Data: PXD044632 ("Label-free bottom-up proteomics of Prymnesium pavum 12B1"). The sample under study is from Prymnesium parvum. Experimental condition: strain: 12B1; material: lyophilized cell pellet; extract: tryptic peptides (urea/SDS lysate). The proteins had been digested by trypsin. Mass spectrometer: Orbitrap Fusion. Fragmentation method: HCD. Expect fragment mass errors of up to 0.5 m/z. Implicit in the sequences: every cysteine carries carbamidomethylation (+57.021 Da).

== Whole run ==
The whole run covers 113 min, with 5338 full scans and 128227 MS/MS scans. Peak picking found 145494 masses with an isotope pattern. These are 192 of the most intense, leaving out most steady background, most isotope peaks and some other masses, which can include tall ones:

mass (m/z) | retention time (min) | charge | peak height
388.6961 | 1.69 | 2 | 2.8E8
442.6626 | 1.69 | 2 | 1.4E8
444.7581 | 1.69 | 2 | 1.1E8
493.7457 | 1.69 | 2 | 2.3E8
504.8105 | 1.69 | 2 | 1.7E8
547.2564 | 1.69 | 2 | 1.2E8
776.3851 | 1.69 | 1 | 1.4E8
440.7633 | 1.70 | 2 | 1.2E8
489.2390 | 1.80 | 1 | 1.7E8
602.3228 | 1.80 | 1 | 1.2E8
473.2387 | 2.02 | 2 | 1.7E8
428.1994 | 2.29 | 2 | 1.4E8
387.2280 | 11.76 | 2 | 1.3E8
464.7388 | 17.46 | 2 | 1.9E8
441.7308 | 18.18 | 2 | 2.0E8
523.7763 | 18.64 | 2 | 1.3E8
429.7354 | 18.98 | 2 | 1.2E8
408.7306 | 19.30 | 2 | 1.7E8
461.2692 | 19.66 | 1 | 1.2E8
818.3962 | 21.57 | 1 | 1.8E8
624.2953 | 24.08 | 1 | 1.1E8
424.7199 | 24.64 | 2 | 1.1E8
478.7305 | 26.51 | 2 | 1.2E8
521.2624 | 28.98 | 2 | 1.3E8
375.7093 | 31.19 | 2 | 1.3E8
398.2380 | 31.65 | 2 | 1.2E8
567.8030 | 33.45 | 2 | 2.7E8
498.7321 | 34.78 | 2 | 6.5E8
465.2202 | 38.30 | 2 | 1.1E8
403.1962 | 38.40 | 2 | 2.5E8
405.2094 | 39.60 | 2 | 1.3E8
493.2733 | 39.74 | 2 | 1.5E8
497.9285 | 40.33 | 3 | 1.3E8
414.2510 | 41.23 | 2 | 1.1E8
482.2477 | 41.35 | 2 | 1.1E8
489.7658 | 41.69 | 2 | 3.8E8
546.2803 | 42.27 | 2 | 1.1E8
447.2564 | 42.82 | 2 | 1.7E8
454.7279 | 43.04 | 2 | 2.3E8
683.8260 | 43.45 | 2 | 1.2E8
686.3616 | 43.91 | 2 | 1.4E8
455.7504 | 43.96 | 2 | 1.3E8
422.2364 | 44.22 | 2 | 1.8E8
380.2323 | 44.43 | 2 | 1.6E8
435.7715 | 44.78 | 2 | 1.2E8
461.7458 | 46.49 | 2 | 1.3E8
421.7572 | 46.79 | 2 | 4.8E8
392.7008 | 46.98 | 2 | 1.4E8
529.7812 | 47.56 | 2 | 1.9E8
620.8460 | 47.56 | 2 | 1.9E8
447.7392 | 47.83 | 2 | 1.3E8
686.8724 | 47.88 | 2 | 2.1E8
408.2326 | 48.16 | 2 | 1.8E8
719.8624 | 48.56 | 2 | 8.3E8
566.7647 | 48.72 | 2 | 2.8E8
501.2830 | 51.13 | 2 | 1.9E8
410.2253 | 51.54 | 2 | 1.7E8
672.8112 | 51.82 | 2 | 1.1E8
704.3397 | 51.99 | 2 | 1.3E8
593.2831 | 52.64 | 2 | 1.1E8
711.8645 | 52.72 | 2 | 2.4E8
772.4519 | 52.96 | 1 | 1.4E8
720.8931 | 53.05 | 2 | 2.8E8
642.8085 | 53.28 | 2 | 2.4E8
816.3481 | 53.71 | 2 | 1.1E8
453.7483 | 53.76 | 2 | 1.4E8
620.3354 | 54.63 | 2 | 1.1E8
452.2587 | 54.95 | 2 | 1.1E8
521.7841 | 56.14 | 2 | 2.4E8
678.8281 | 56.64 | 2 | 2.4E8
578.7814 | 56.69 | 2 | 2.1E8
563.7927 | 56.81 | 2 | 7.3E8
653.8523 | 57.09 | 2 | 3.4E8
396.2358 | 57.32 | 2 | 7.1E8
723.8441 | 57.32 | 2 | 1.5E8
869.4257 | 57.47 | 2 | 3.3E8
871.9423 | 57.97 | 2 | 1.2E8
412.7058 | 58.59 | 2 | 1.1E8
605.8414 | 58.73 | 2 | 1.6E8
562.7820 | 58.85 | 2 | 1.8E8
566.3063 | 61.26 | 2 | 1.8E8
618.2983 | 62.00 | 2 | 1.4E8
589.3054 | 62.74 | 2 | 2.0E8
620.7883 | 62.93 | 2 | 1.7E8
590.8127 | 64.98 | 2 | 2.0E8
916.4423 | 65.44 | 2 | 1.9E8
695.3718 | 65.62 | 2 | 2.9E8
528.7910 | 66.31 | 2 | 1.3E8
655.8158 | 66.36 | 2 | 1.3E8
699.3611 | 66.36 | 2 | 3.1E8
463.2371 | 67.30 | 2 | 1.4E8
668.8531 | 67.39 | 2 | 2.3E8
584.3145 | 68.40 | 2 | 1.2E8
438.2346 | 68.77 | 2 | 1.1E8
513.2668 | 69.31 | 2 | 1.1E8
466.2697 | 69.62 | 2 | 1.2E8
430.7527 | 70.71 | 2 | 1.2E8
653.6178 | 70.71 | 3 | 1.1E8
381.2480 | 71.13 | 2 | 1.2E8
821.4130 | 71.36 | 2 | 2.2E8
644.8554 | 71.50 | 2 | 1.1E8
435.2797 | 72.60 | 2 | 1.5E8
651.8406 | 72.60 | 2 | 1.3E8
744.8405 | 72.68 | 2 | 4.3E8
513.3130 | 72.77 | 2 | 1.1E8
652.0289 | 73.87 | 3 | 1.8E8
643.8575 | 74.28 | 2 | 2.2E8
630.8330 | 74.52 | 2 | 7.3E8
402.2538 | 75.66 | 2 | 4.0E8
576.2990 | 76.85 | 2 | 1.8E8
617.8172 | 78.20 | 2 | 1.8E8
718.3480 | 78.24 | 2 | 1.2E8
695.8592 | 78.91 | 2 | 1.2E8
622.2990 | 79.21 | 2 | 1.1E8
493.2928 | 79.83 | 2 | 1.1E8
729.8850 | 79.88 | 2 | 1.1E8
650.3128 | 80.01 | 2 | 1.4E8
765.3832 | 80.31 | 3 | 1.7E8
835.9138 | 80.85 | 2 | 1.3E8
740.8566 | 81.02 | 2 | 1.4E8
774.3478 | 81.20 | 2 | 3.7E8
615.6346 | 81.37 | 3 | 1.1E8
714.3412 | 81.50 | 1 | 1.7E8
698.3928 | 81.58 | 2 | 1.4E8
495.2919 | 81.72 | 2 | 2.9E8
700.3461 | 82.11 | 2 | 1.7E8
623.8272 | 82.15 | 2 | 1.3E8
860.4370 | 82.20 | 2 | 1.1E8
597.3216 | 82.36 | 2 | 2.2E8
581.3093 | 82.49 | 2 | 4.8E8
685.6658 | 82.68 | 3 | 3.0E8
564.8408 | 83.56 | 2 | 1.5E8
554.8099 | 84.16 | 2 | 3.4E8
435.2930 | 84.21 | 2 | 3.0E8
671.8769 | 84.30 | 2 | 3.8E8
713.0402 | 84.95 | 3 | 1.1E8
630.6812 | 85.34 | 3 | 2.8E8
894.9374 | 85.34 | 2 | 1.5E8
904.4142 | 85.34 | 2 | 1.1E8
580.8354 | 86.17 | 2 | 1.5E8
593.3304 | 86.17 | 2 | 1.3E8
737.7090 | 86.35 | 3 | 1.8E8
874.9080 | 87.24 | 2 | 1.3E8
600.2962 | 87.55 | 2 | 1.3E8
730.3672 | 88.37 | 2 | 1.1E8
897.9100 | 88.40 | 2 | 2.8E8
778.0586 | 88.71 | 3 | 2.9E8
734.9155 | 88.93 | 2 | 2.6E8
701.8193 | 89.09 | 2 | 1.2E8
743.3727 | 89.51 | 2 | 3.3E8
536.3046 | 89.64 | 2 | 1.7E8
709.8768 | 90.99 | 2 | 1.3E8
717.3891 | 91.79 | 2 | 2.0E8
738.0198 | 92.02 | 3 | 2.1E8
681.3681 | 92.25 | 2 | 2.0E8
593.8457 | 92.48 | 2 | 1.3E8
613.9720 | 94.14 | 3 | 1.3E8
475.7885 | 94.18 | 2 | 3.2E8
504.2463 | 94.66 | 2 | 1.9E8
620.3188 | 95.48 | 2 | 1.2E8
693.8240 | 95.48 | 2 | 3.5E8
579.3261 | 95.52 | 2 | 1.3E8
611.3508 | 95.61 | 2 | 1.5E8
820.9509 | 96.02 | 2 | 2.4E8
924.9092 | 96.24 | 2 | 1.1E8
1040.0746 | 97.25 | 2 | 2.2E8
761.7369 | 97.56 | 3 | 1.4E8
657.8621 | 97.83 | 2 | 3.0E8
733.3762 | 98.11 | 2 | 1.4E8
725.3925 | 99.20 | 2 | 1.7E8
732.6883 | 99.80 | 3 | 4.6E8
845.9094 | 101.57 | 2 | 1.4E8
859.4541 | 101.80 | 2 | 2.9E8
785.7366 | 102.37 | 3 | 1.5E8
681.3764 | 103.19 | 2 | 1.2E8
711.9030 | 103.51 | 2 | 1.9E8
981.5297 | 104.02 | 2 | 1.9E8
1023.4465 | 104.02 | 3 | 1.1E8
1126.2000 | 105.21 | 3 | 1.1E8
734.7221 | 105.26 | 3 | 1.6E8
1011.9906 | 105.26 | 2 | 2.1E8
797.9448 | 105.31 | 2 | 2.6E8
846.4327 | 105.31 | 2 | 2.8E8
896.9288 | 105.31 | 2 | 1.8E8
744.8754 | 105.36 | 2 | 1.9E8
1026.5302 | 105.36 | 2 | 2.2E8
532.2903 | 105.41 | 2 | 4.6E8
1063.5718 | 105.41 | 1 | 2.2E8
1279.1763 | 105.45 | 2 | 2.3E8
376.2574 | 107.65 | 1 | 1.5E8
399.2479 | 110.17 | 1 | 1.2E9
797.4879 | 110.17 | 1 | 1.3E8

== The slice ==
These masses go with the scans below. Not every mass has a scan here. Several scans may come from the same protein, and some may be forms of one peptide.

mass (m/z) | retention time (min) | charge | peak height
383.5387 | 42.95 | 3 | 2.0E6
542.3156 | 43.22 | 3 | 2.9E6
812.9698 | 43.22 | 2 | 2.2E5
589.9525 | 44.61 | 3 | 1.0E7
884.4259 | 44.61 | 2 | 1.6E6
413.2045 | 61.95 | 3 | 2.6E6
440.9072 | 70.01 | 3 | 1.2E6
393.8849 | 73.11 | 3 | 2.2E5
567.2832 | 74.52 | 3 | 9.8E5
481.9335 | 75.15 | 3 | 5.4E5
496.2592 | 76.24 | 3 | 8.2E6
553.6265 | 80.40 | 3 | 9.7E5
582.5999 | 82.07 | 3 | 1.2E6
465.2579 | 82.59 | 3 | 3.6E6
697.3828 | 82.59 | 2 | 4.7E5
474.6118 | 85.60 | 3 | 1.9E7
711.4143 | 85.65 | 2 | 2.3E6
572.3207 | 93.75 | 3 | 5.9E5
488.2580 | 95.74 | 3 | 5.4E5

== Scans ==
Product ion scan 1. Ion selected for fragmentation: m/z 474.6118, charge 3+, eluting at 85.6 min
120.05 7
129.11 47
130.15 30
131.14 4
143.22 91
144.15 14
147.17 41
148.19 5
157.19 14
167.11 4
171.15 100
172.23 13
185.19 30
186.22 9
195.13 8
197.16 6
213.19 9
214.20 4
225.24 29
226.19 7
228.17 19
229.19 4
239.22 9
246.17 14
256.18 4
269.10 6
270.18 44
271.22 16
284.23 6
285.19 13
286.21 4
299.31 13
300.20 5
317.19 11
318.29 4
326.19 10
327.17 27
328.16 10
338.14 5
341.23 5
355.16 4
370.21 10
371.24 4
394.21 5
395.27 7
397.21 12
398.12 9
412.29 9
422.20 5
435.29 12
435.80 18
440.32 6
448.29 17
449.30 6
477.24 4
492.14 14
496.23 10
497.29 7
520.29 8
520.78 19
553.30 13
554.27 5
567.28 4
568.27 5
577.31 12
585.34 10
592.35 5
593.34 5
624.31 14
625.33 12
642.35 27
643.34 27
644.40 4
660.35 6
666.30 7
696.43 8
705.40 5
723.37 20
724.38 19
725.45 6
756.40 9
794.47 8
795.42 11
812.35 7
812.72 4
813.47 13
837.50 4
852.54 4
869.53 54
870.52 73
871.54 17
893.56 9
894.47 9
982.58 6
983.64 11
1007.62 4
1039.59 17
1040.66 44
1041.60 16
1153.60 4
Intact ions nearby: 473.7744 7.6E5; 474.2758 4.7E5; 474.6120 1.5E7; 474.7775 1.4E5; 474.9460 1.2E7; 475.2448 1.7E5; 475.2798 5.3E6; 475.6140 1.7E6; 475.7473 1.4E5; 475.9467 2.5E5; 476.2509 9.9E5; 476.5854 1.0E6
Peak identities:
- 129.11: y1-H2O
- 143.22: a2
- 147.17: y1
- 171.15: b2
- 228.17: y2-H2O
- 246.17: y2
- 270.18: b3
- 317.19: y3
- 412.29: a5
- 435.29: y9 2+
- 440.32: b5
- 448.29: y4
- 449.30: y4 13C
- 492.14: y10 2+
- 520.78: y11 2+
- 553.30: b6 or b12 2+
- 577.31: y12 2+
- 585.34: y5
- 624.31: y6-H2O
- 642.35: y6
- 795.42: y8-NH3
- 837.50: b10
- 869.53: y9
- 982.58: y10
- 1039.59: y11
Plausible peptides:
- IGVIGLGGLGHMAVK	confident, 99%

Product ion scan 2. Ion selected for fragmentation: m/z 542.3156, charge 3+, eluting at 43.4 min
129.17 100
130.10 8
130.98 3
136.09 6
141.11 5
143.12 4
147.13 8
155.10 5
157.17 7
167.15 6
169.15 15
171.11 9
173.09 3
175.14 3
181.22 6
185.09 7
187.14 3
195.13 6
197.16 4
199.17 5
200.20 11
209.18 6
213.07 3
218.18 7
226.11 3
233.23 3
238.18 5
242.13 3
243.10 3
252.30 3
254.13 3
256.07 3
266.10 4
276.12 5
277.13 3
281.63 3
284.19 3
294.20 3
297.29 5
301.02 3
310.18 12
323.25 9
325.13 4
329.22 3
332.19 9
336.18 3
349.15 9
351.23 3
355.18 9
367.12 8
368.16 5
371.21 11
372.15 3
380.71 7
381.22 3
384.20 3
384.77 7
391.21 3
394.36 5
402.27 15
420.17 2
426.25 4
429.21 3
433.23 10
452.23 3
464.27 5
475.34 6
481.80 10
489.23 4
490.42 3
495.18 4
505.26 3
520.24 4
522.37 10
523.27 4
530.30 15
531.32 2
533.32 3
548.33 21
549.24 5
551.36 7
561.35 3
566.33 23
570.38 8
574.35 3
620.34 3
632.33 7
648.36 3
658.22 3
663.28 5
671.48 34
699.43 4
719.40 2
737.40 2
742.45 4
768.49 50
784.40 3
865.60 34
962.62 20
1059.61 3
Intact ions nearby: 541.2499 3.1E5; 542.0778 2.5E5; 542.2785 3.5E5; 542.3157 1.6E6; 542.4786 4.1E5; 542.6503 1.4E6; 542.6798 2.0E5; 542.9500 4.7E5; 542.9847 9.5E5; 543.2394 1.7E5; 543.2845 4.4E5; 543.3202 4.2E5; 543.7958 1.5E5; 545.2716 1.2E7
Peak identities:
- 129.17: y1-H2O
- 147.13: y1
- 200.20: b2
- 218.18: y2
- 297.29: b3
- 323.25: b7-H2O 2+
- 332.19: b7 2+
- 351.23: b4-NH3
- 371.21: y4-NH3
- 372.15: y4-NH3 13C
- 384.77: y8 2+
- 433.23: y9 2+
- 475.34: y5
- 481.80: y10 2+
- 530.30: y11 2+
- 548.33: b6-H2O
- 549.24: b6-H2O 13C
- 566.33: b6
- 574.35: y6
- 671.48: y7
- 768.49: y8
- 865.60: y9
- 962.62: y10
- 1059.61: y11
Plausible peptides:
- AKPAPTPPPPPVSAVAK	confident, 99%

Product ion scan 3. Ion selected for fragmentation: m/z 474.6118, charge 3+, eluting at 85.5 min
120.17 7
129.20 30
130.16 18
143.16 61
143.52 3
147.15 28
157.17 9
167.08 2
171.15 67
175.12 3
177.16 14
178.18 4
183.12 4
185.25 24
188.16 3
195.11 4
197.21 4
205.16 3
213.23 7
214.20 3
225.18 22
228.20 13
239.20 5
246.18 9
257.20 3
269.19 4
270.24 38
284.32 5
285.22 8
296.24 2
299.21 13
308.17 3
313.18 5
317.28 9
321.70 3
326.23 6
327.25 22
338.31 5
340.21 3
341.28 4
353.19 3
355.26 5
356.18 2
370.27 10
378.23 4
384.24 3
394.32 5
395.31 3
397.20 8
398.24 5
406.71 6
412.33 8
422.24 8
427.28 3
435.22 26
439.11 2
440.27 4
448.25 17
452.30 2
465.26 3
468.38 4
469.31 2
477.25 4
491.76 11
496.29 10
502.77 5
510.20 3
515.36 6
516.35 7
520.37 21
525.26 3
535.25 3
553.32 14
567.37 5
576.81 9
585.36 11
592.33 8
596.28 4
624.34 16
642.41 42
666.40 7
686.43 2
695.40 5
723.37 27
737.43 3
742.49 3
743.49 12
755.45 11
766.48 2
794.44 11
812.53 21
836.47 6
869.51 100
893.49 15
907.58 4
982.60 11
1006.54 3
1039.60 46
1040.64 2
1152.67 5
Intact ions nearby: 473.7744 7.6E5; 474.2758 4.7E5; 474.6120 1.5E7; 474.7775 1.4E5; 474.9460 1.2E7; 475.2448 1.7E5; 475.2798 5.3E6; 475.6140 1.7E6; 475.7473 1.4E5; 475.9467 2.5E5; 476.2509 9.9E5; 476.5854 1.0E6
The same precursor as scan 1 and at about the same time. Recurring here: scan 1's y6, y9, y9 2+, y10, y10 2+, y11, y11 2+ and y12 2+.
Peak identities:
- 129.20: y1-H2O
- 143.16: a2
- 147.15: y1
- 171.15: b2
- 228.20: y2-H2O
- 246.18: y2
- 270.24: b3
- 299.21: y3-H2O
- 317.28: y3
- 378.23: y7 2+
- 412.33: a5
- 435.22: y9 2+
- 440.27: b5
- 448.25: y4
- 491.76: y10 2+
- 520.37: y11 2+
- 553.32: b6 or b12 2+
- 567.37: y5-H2O
- 576.81: y12 2+
- 585.36: y5
- 624.34: y6-H2O
- 642.41: y6
- 755.45: y7
- 812.53: y8
- 869.51: y9
- 982.60: y10
- 1039.60: y11
- 1040.64: y11 13C
- 1152.67: y12
Plausible peptides:
- IGVIGLGGLGHMAVK	confident, 99%

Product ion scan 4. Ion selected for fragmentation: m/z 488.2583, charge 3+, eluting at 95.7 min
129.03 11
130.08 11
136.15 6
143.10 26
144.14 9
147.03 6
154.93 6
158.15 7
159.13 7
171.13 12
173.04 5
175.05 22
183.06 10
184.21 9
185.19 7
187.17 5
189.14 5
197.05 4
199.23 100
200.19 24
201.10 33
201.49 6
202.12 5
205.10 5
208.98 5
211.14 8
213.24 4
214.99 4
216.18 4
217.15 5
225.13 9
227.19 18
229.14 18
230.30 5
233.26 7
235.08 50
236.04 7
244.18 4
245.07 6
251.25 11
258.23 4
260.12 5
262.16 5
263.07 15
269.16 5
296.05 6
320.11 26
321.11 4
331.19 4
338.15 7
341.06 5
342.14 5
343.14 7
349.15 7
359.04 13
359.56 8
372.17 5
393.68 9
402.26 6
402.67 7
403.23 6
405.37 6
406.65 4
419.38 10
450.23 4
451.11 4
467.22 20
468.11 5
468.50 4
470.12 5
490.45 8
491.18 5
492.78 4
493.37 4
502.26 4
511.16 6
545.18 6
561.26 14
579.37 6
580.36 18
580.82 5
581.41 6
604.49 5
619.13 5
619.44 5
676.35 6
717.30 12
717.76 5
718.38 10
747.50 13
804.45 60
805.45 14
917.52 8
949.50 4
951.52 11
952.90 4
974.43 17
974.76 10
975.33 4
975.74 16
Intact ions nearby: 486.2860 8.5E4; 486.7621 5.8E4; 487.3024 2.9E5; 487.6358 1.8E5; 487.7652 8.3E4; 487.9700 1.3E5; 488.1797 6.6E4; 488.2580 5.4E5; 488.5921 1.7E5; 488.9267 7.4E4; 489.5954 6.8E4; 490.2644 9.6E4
Peak identities:
- 136.15: Y immonium
- 175.05: y1
- 199.23: a2
- 227.19: b2
- 467.22: y3
- 468.11: y3 13C
- 561.26: y9 2+
- 580.36: y4 or b10 2+
- 717.30: y5
- 804.45: y6
- 805.45: y6 13C
- 917.52: y7
- 974.43: y8
Plausible peptides:
- LIDFGLSHLYER	confident, 98%

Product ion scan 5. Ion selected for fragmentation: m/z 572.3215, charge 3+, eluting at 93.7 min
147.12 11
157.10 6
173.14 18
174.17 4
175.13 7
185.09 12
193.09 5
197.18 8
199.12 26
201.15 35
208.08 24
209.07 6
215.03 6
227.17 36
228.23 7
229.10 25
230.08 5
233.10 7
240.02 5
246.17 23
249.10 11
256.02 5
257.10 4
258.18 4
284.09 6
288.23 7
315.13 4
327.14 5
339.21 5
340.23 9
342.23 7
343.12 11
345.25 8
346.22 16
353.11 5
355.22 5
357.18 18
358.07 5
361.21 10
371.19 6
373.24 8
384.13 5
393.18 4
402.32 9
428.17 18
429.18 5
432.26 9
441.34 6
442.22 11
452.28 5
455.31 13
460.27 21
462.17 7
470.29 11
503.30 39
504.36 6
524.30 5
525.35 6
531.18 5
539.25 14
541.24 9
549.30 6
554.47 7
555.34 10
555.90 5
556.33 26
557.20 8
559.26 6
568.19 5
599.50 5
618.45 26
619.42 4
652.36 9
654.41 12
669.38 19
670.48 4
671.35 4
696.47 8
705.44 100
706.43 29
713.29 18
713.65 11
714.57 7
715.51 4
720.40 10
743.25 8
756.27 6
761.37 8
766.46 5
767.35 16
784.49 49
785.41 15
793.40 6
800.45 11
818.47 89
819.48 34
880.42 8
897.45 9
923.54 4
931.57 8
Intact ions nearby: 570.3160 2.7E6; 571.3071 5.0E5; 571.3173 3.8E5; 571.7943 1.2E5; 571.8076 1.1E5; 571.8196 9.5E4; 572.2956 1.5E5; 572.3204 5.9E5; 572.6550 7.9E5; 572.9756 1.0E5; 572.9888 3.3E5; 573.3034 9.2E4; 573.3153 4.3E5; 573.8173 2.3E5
Peak identities:
- 147.12: y1
- 173.14: y3 2+
- 201.15: a2
- 229.10: b2
- 246.17: y2
- 339.21: b3-H2O
- 340.23: b3-NH3
- 345.25: y3
- 357.18: b3
- 358.07: b3 13C
- 402.32: y4
- 452.28: b4-H2O
- 470.29: b4
- 503.30: y5
- 504.36: y5 13C
- 549.30: b10 2+
- 618.45: y6
- 619.42: y6 13C
- 705.44: y7
- 706.43: y7 13C
- 713.29: b6
- 767.35: b7-NH3
- 784.49: b7
- 785.41: b7 13C
- 800.45: y15 2+ or y8-H2O
- 818.47: y8
- 819.48: y8 13C
- 897.45: b8
- 931.57: y9
Plausible peptides:
- DIKLENALLSDTGVVK	confident, 99%

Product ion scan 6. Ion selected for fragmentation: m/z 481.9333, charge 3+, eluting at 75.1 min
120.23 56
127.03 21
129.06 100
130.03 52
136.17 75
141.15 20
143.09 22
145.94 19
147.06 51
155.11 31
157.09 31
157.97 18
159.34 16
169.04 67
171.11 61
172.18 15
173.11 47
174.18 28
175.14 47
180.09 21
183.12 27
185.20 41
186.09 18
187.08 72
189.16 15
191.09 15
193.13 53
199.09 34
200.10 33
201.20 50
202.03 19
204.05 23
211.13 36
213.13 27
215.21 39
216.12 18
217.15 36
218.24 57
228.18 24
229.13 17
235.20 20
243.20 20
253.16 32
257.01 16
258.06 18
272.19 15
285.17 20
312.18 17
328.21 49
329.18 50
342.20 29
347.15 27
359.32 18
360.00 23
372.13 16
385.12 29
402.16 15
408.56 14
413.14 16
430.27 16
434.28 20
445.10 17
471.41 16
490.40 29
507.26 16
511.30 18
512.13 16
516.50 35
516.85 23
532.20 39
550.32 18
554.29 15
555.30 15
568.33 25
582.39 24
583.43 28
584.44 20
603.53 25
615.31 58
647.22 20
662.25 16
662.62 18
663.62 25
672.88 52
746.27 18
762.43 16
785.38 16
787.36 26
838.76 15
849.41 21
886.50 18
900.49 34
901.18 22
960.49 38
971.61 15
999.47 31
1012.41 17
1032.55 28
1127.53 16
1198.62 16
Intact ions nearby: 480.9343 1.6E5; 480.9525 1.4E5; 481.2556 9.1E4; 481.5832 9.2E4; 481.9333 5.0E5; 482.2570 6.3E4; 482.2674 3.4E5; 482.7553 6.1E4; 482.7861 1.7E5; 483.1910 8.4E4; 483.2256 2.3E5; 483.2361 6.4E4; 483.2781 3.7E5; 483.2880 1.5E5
Peak identities: no ion series assigned
Plausible peptides: no reliable match

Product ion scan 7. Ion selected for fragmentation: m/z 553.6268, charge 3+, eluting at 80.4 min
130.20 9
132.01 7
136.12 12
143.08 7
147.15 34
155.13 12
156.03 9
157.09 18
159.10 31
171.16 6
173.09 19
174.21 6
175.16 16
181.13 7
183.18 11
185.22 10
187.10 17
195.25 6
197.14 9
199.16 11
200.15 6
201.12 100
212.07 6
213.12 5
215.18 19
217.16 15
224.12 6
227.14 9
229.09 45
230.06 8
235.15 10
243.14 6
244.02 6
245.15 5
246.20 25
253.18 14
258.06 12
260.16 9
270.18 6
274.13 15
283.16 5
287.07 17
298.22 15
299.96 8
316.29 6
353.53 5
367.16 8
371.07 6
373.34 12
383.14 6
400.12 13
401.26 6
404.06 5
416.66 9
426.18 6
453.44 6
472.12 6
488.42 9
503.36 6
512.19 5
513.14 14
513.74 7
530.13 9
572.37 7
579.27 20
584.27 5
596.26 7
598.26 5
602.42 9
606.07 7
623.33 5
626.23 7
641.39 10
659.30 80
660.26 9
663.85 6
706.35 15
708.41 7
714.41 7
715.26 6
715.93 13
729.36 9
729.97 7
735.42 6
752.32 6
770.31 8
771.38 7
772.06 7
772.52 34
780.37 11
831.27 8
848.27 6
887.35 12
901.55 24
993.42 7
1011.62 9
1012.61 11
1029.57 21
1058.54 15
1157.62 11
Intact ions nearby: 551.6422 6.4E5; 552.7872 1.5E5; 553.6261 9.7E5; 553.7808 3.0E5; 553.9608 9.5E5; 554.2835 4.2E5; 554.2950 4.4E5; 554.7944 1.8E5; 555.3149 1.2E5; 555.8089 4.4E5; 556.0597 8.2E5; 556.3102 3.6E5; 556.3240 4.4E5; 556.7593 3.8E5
Peak identities:
- 147.15: y1
- 159.10: W immonium
- 201.12: a2
- 229.09: b2
- 260.16: y2
- 298.22: b3-H2O
- 373.34: y3
- 488.42: y4
- 579.27: y10 2+
- 602.42: y5
- 641.39: y6-H2O
- 659.30: y6
- 660.26: y6 13C
- 715.93: y12 2+
- 772.52: y7
- 780.37: y13 2+
- 887.35: b7
- 901.55: y8
- 1029.57: y9
- 1157.62: y10
Plausible peptides:
- VESWKQEIGNDLIK	confident, 99%

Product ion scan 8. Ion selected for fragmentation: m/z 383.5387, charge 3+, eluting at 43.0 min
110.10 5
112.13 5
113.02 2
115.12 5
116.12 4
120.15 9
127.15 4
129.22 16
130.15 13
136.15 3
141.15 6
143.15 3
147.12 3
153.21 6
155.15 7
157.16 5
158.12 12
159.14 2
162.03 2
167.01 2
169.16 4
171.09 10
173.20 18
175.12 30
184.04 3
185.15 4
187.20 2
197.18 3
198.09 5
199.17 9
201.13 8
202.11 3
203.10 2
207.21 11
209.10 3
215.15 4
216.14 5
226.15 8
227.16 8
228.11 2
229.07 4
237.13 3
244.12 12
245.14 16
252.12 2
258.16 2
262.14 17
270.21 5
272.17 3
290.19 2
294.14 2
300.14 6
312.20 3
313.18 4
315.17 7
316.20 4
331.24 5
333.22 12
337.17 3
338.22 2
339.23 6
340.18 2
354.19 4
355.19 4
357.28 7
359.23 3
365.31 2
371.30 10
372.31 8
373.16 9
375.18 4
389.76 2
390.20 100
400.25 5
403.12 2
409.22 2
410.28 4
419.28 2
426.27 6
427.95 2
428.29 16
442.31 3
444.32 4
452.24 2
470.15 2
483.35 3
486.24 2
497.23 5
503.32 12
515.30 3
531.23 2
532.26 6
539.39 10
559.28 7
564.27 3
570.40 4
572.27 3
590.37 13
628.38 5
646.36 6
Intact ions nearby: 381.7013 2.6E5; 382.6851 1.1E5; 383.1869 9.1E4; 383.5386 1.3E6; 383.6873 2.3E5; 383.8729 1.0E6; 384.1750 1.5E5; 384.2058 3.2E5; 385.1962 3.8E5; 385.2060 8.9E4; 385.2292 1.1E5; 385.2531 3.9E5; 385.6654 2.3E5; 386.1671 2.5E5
Peak identities:
- 158.12: y1-NH3
- 175.12: y1
- 227.16: b2-NH3
- 244.12: b2
- 245.14: y2-NH3
- 262.14: y2
- 333.22: y3
- 357.28: b3
- 371.30: b7-H2O 2+
- 373.16: y4-NH3
- 390.20: y4
- 428.29: b4
- 503.32: y5
- 559.28: b5
- 590.37: y6
- 646.36: b6
Plausible peptides:
- KDLAMSLGASR	confident, 99%

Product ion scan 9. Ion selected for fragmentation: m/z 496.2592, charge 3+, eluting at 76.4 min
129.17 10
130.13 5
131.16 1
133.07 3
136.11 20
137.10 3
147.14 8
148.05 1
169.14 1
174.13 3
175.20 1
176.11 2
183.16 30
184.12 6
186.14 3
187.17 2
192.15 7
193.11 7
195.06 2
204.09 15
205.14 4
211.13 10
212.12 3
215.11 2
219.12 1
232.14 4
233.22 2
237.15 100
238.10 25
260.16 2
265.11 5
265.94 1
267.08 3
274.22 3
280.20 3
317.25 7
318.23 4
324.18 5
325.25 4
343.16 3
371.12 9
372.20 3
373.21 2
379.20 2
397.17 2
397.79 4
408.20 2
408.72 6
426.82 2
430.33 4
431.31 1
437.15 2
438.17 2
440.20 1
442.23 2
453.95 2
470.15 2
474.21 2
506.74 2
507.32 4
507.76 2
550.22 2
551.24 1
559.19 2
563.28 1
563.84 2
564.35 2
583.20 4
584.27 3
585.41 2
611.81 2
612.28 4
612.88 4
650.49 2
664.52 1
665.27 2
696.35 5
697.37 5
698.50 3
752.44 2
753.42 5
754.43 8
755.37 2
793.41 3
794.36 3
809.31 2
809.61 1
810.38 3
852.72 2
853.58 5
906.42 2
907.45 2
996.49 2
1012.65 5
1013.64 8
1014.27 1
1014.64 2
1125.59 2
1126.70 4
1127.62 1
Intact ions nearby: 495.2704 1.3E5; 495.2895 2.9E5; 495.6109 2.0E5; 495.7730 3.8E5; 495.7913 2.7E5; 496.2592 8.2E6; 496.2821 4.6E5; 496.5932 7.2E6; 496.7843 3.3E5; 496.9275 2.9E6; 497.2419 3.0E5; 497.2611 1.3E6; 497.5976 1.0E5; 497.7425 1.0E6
Peak identities:
- 129.17: y1-H2O
- 136.11: Y immonium
- 147.14: y1
- 186.14: y2-H2O
- 204.09: y2
- 237.15: a2
- 265.11: b2
- 280.20: y5 2+
- 317.25: y3
- 430.33: y4
- 431.31: y4 13C
- 696.35: y6
- 753.42: y7
- 1012.65: y9
Plausible peptides:
- TYPLCVGHEILGK	confident, 99%

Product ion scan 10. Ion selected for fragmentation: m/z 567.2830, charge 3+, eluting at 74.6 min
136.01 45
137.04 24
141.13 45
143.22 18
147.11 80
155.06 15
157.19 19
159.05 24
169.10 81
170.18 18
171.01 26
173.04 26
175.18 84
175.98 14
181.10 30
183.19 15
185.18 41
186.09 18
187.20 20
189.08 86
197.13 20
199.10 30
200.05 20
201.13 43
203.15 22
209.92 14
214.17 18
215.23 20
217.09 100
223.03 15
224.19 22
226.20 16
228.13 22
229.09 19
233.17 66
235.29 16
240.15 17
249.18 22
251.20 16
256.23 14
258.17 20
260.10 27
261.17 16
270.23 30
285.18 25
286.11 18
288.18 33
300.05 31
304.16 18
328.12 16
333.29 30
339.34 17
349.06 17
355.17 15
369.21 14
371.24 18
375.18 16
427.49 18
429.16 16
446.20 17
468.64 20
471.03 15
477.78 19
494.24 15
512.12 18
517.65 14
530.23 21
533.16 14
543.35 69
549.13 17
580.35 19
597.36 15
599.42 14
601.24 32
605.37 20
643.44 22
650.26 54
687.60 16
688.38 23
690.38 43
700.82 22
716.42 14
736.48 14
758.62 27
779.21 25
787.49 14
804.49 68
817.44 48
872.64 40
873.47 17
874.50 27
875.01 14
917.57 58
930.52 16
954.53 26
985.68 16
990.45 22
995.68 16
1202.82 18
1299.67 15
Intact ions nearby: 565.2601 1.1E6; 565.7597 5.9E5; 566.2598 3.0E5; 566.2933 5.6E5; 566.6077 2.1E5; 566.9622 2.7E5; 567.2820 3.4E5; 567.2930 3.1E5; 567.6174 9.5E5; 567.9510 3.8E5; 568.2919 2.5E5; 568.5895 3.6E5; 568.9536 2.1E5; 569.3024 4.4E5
Peak identities:
- 147.11: y1
- 201.13: a2
- 260.10: y2
- 300.05: b3
- 477.78: y9 2+
- 599.42: b6
- 601.24: y6
- 650.26: y12 2+
- 700.82: y13 2+
- 716.42: y7
- 736.48: y14 2+
- 817.44: y8
- 954.53: y9
- 1299.67: y12
Plausible peptides:
- MPATPTFHTDGNLGLK	confident, 99%

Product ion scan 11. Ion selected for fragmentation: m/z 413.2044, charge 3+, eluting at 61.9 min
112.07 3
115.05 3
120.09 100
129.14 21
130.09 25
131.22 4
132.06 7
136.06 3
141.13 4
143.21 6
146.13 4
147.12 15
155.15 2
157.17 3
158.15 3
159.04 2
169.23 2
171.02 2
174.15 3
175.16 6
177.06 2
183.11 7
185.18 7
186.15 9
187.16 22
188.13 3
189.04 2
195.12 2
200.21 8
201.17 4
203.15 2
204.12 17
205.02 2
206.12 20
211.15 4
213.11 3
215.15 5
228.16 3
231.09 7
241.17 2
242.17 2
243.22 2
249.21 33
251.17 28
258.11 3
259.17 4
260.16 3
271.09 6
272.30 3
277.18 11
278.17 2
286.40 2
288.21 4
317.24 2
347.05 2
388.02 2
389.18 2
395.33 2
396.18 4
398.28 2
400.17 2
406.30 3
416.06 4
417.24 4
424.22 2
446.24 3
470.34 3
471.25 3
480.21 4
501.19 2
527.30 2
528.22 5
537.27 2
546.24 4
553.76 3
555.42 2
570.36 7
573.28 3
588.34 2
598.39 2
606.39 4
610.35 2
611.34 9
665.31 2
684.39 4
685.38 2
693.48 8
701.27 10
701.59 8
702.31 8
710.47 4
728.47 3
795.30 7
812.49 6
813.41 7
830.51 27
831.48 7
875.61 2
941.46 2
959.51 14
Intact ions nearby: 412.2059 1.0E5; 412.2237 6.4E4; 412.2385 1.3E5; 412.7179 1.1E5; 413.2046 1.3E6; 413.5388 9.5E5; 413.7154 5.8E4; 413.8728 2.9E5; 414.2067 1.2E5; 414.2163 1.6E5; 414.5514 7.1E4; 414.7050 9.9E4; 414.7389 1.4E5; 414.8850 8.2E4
Peak identities:
- 120.09: F immonium
- 129.14: y1-H2O
- 130.09: y1-NH3
- 147.12: y1
- 186.15: y2-H2O
- 187.16: y2-NH3
- 204.12: y2
- 251.17: a2
- 317.24: y3
- 480.21: y8 2+
- 546.24: b9 2+
- 553.76: y9 2+
- 570.36: y5
- 701.59: y6
- 830.51: y7
- 831.48: y7 13C
- 959.51: y8
Plausible peptides:
- MFEEMRPLGK	confident, 99%

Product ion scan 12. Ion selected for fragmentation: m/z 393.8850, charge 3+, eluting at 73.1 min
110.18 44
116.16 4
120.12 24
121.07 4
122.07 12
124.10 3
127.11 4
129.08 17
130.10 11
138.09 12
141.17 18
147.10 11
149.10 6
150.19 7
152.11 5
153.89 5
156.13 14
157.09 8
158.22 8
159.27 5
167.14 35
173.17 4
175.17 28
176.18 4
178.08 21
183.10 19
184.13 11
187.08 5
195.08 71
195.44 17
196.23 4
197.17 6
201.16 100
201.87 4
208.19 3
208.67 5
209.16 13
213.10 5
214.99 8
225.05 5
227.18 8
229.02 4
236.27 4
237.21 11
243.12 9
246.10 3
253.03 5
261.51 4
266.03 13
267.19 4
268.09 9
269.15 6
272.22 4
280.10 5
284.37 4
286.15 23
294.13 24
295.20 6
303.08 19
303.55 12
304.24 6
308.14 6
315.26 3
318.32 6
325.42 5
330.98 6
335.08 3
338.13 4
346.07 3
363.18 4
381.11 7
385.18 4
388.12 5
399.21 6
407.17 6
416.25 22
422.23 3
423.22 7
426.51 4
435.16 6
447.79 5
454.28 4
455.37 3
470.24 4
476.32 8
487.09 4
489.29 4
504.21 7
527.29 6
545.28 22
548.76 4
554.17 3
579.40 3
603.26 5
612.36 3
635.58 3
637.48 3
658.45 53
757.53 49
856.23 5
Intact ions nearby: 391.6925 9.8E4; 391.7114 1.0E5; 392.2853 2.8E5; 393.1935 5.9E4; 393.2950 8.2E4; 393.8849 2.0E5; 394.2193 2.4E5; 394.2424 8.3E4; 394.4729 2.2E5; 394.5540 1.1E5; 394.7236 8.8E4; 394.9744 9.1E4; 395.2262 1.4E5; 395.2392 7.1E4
Peak identities:
- 110.18: H immonium
- 175.17: y1
- 201.16: a2
- 268.09: b3-H2O
- 286.15: b3
- 303.08: y2
- 416.25: y3
- 423.22: b4
- 447.79: y7 2+
- 476.32: y8 2+
- 527.29: y4-H2O
- 545.28: y4
- 658.45: y5
- 757.53: y6
Plausible peptides:
- DLGHVLELQR	confident, 99%

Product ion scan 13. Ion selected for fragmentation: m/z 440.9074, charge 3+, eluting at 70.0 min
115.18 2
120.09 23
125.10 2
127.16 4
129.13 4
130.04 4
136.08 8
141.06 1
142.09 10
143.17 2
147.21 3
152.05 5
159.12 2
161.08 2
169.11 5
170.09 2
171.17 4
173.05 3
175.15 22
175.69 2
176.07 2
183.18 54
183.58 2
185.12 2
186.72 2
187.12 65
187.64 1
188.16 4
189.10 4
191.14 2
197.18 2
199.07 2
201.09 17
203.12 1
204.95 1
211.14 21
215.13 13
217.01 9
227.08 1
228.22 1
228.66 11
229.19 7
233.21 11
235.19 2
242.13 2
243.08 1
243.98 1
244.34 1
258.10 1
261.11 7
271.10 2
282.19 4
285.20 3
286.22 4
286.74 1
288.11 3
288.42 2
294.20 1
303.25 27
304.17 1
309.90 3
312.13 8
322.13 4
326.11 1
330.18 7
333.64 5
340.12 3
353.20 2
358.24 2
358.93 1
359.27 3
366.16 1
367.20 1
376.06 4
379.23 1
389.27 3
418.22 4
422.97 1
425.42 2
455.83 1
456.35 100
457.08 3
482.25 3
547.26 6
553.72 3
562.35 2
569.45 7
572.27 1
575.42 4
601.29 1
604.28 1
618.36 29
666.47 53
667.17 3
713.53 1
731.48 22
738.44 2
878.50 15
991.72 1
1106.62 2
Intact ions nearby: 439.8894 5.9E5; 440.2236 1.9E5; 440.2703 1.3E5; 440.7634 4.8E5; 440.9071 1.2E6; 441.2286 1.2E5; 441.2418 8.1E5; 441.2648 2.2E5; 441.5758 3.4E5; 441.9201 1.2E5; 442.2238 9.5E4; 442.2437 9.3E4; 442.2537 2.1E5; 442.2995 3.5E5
Peak identities:
- 120.09: F immonium
- 175.15: y1
- 187.12: a2
- 215.13: b2
- 285.20: y2-H2O
- 286.22: y2-NH3
- 303.25: y2
- 309.90: y5 2+
- 312.13: b3-H2O
- 330.18: b3
- 418.22: y3
- 547.26: y4
- 618.36: y5
- 731.48: y6
- 878.50: y7
- 1106.62: y9
Plausible peptides:
- LTDLFLAEDKR	confident, 99%

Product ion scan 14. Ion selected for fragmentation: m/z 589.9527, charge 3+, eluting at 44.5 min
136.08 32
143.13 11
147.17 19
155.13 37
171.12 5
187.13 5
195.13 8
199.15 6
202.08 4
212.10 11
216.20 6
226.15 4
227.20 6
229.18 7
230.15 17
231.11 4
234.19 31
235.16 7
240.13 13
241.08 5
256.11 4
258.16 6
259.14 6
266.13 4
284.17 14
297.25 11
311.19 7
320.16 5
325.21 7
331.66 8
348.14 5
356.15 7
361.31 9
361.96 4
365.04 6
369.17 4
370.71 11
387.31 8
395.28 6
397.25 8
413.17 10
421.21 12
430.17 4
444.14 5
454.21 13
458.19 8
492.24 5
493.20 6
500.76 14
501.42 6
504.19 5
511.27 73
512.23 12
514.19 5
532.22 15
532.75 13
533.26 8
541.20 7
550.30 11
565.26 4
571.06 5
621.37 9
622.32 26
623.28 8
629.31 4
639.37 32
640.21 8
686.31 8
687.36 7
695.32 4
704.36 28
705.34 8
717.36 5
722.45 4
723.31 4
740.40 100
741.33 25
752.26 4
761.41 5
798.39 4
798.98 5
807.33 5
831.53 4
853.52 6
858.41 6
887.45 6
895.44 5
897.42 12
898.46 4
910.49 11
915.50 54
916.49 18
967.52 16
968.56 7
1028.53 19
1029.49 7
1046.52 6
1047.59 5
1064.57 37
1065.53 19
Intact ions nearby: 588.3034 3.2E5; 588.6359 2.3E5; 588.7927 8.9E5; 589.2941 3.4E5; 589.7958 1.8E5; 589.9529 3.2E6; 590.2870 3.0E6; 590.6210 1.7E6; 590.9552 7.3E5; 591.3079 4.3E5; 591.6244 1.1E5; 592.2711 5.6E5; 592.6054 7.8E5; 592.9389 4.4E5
Peak identities:
- 136.08: Y immonium
- 147.17: y1
- 155.13: b2
- 216.20: y2-H2O
- 234.19: y2
- 266.13: b3-H2O
- 284.17: b3
- 370.71: y7 2+
- 397.25: y3
- 413.17: b4
- 454.21: y4
- 458.19: b9 2+
- 511.27: y5
- 512.23: y5 13C
- 621.37: y6-H2O
- 622.32: y6-NH3
- 623.28: y6-NH3 13C
- 629.31: b12 2+
- 639.37: y6
- 640.21: y6 13C
- 686.31: b6-H2O or b14 2+
- 704.36: b6
- 705.34: b6 13C
- 740.40: y7
- 741.33: y7 13C
- 853.52: y8
- 858.41: b8
- 897.42: b9-H2O
- 910.49: y9
- 915.50: b9
- 916.49: b9 13C
- 967.52: y10
- 968.56: y10 13C
- 1028.53: b10
- 1029.49: b10 13C
- 1064.57: y11
- 1065.53: y11 13C
Plausible peptides:
- GPEEKYPGGITQGGYSK	confident, 99%

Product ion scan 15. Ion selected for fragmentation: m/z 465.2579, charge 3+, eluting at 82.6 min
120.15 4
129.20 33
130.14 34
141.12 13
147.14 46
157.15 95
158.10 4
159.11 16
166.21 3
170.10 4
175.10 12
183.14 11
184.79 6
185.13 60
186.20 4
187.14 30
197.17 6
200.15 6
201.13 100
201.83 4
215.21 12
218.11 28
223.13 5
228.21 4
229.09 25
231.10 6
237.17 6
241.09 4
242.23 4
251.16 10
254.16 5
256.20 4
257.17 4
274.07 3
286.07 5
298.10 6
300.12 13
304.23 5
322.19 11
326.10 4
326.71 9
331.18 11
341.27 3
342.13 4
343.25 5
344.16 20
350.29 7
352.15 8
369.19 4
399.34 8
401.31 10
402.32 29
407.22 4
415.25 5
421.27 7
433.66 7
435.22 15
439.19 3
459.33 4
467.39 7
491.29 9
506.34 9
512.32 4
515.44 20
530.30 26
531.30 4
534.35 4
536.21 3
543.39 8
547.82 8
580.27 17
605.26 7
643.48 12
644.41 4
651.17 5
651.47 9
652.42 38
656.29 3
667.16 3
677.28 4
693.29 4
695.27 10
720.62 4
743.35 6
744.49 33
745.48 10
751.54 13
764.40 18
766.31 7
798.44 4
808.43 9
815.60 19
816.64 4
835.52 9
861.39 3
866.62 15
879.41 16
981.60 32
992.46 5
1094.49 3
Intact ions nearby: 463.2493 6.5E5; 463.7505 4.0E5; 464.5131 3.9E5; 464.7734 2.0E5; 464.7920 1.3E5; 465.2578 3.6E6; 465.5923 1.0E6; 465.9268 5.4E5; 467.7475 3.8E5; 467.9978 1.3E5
Peak identities:
- 129.20: y1-H2O
- 130.14: y1-NH3
- 147.14: y1
- 157.15: a2
- 185.13: b2
- 200.15: y2-H2O
- 201.13: y2-NH3
- 218.11: y2
- 300.12: b3
- 322.19: b6 2+
- 326.71: y6 2+
- 331.18: y3
- 402.32: y4
- 491.29: y9 2+
- 515.44: y5
- 547.82: y10 2+
- 652.42: y6
- 751.54: y7
- 866.62: y8
- 879.41: b8
- 981.60: y9
- 992.46: b9
Plausible peptides:
- LADLDDVHLALAK	confident, 99%

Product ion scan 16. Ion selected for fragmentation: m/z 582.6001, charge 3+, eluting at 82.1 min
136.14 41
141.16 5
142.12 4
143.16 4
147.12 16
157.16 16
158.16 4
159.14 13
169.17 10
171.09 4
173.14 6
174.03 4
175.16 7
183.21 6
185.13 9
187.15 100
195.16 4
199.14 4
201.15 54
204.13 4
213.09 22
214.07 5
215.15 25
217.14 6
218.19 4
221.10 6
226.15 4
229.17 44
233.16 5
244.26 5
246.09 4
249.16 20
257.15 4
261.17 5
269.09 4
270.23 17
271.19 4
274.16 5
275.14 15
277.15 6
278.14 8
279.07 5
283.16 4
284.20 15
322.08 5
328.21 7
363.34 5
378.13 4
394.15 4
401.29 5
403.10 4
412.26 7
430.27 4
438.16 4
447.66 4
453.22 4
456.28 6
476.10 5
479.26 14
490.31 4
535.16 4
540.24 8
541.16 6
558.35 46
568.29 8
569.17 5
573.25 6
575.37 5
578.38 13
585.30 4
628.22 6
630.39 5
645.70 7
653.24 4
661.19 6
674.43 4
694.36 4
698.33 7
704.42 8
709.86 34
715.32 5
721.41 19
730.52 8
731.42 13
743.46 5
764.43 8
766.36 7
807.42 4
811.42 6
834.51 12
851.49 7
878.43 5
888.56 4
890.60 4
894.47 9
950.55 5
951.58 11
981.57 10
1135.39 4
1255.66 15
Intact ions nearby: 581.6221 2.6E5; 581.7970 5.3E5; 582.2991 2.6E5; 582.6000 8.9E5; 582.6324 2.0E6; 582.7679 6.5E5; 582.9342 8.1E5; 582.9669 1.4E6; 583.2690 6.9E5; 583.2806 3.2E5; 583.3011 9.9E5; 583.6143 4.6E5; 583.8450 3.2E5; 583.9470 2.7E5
Peak identities:
- 136.14: Y immonium
- 147.12: y1
- 201.15: a2
- 229.17: b2
- 284.20: y2
- 328.21: b3
- 412.26: y3
- 540.24: b5
- 704.42: y5
- 709.86: y11 2+
- 834.51: y6-NH3
- 851.49: y6
Plausible peptides:
- DLVPDMSHFYEQHK	confident, 99%

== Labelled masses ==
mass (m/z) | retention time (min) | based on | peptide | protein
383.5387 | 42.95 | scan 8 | KDLAMSLGASR | Enoyl reductase (ER) domain-containing protein (A0AB34JWU6)
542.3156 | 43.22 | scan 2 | AKPAPTPPPPPVSAVAK | Sugar phosphate transporter domain-containing protein (A0AB34IGZ6)
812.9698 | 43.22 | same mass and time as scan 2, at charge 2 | AKPAPTPPPPPVSAVAK | Sugar phosphate transporter domain-containing protein (A0AB34IGZ6)
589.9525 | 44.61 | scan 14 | GPEEKYPGGITQGGYSK | Enoyl reductase (ER) domain-containing protein (A0AB34JWU6)
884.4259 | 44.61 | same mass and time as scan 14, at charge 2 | GPEEKYPGGITQGGYSK | Enoyl reductase (ER) domain-containing protein (A0AB34JWU6)
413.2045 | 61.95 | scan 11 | MFEEMRPLGK | Protein kinase domain-containing protein (A0AB34IQ98)
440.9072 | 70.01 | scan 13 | LTDLFLAEDKR | VTT domain-containing protein (A0AB34IZY5)
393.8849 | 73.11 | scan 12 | DLGHVLELQR | CYRIA/CYRIB Rac1 binding domain-containing protein (A0AB34IF62)
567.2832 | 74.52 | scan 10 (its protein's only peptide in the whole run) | MPATPTFHTDGNLGLK | Uncharacterized protein (A0AB34KCZ7) (rests on one peptide)
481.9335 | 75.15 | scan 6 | unassigned | -
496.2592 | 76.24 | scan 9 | TYPLCVGHEILGK | Enoyl reductase (ER) domain-containing protein (A0AB34JWU6)
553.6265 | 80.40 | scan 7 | VESWKQEIGNDLIK | Peptidyl-prolyl cis-trans isomerase (A0AB34ITC5)
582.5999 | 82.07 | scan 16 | DLVPDMSHFYEQHK | Succinate dehydrogenase [ubiquinone] iron-sulfur subunit, mitochondrial (A0AB34JW22)
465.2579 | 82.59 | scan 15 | LADLDDVHLALAK | BRCT domain-containing protein (A0AB34IFW0)
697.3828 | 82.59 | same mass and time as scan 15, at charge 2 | LADLDDVHLALAK | BRCT domain-containing protein (A0AB34IFW0)
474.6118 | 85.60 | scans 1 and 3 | IGVIGLGGLGHMAVK | Enoyl reductase (ER) domain-containing protein (A0AB34JWU6)
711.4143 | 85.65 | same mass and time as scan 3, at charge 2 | IGVIGLGGLGHMAVK | Enoyl reductase (ER) domain-containing protein (A0AB34JWU6)
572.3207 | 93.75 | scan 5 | DIKLENALLSDTGVVK | non-specific serine/threonine protein kinase (A0AB34JUI1)
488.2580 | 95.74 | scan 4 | LIDFGLSHLYER | non-specific serine/threonine protein kinase (A0AB34JUI1)

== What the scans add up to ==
- Scans 1, 3, 8, 9 and 14: 4 peptides of Enoyl reductase (ER) domain-containing protein (AB1Y20_020016, A0AB34JWU6). These scans cover residues 58-70, 122-138, 184-198 and 217-227 of its 357 residues.
- Scans 4 and 5: 2 peptides of non-specific serine/threonine protein kinase (AB1Y20_019401, A0AB34JUI1). These scans cover residues 151-178 of its 394 residues.